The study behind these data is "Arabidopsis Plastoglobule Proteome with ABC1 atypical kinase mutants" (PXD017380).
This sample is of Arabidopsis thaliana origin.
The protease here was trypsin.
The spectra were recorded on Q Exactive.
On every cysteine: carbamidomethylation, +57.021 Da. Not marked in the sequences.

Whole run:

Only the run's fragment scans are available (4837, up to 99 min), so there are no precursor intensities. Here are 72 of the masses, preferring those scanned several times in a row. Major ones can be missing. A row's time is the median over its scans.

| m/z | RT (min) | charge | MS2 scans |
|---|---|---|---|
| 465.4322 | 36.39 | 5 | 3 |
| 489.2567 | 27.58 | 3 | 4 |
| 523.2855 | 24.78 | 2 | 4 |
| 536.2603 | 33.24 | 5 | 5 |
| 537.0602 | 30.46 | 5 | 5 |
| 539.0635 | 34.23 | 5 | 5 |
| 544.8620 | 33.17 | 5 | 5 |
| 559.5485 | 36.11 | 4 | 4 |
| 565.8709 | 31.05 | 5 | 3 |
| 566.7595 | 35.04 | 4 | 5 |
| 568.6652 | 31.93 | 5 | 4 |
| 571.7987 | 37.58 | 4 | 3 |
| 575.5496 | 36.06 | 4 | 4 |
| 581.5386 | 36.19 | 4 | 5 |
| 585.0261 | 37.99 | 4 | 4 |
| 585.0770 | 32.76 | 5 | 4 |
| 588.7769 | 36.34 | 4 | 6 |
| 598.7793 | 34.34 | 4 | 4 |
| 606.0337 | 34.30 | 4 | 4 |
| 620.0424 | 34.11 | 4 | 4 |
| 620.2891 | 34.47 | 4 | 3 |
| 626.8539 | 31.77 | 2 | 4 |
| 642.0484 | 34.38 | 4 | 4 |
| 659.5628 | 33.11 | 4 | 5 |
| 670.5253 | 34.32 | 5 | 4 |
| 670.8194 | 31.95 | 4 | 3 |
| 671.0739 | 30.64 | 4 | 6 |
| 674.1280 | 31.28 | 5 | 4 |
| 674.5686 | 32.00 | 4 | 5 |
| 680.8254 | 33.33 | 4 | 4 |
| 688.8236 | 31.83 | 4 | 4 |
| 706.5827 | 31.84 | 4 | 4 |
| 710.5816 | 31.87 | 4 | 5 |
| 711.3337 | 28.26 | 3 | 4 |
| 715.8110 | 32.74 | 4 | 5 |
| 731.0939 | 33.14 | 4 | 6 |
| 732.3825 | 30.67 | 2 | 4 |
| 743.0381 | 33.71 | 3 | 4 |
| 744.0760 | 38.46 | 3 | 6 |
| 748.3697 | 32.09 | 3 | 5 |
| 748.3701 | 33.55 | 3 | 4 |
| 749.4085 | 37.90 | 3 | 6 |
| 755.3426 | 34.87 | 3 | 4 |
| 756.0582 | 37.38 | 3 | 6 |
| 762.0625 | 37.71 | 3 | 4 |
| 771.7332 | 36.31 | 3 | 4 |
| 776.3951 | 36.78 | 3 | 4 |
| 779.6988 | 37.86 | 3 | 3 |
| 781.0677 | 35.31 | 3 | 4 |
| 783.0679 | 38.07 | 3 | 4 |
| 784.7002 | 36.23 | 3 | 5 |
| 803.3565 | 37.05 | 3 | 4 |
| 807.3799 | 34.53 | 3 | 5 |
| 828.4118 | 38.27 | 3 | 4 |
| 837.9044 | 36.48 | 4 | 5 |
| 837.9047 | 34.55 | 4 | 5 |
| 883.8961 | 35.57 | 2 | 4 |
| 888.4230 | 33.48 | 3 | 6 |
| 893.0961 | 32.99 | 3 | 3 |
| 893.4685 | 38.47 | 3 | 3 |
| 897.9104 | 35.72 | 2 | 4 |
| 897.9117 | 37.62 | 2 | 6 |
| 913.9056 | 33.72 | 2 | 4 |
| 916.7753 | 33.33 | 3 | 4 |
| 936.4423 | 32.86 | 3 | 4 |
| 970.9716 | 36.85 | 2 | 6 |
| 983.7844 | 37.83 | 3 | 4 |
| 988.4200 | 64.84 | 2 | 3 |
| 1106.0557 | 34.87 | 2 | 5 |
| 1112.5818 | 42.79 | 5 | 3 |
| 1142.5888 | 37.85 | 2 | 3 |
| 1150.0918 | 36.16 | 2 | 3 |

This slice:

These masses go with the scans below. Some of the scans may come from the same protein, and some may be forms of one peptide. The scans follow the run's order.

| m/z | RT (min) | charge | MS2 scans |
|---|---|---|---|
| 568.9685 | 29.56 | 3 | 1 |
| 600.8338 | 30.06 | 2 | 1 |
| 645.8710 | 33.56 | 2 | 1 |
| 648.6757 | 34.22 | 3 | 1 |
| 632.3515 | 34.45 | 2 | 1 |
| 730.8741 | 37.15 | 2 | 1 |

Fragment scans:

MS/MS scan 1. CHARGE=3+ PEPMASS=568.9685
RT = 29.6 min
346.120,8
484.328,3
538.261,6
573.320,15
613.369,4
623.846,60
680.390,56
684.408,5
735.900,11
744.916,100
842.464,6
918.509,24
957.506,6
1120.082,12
Peak labels:
- 538.26: y4
- 918.51: y8
- 573.32: y10²⁺
- 623.85: y11²⁺
- 680.39: y12²⁺
- 744.92: y13²⁺
- 346.12: b3
- 735.90: y13-H2O²⁺
Sequences that fit:
- SEELTARPVAIEYAR, 0.90

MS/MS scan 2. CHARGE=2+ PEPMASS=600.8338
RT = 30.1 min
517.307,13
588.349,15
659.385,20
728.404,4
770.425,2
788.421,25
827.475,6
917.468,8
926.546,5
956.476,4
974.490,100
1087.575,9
Peak labels:
- 517.31: y5
- 588.35: y6
- 659.39: y7
- 788.42: y8
- 917.47: y9
- 974.49: y10
- 1087.58: y11
- 956.48: y10-H2O
Sequences that fit:
- LLGEEAAGITAR, 0.99

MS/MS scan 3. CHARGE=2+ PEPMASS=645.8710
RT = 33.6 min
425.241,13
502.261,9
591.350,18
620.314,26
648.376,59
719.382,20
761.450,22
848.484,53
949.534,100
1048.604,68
Peak labels:
- 591.35: y5
- 648.38: y6
- 761.45: y7
- 848.48: y8
- 949.53: y9
- 1048.60: y10
- 425.24: b4-H2O
Sequences that fit:
- EIVTSLGPAYIK, 0.99

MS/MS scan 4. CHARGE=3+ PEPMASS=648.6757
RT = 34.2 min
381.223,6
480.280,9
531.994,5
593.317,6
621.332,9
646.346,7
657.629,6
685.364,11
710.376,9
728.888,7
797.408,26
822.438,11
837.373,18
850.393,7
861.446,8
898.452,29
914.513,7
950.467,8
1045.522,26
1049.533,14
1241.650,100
Peak labels:
- 480.28: y4
- 710.38: y6
- 797.41: y7
- 898.45: y8
- 1045.52: y9
- 1241.65: y11
- 621.33: y11²⁺
- 685.36: y12²⁺
- 728.89: y13²⁺
Sequences that fit:
- TSLWSKPVFTSTEVYAK, 0.99

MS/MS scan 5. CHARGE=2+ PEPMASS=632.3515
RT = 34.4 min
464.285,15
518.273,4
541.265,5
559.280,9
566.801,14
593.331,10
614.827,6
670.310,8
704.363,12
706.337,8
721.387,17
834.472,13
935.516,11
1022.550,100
Peak labels:
- 464.29: y4
- 593.33: y5
- 721.39: y6
- 834.47: y7
- 935.52: y8
- 1022.55: y9
- 704.36: y6-NH3
- 566.80: y10-H2O²⁺
Sequences that fit:
- LQSTIQEFIGK, 0.99

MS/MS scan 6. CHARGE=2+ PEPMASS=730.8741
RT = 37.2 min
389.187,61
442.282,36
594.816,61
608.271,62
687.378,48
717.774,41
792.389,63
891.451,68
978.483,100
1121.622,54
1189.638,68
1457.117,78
Peak labels:
- 608.27: y5
- 792.39: y7
- 891.45: y8
- 978.48: y9
- 594.82: y11²⁺
Sequences that fit:
- GQSPISVAINEMSK, 0.90

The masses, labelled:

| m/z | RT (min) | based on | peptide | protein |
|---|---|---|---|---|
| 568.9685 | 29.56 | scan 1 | SEELTARPVAIEYAR | HSP70-17 |
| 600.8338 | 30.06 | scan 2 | LLGEEAAGITAR | HSP70-17 |
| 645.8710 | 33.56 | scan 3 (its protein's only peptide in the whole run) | EIVTSLGPAYIK | Protein kinase domain-containing protein (A0A384KHA5) (rests on one peptide) |
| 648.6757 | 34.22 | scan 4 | TSLWSKPVFTSTEVYAK | HSP70-17 |
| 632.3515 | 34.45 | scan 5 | LQSTIQEFIGK | HSP70-17 |
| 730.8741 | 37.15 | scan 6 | GQSPISVAINEMSK | HSP70-17 |

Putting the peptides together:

- Scans 1, 2, 4, 5 and 6: 5 peptides of Heat shock 70 kDa protein 17 (HSP70-17, F4JMJ1). These scans cover residues 46-59, 74-85, 384-394, 735-749 and 798-814 of its 867 residues.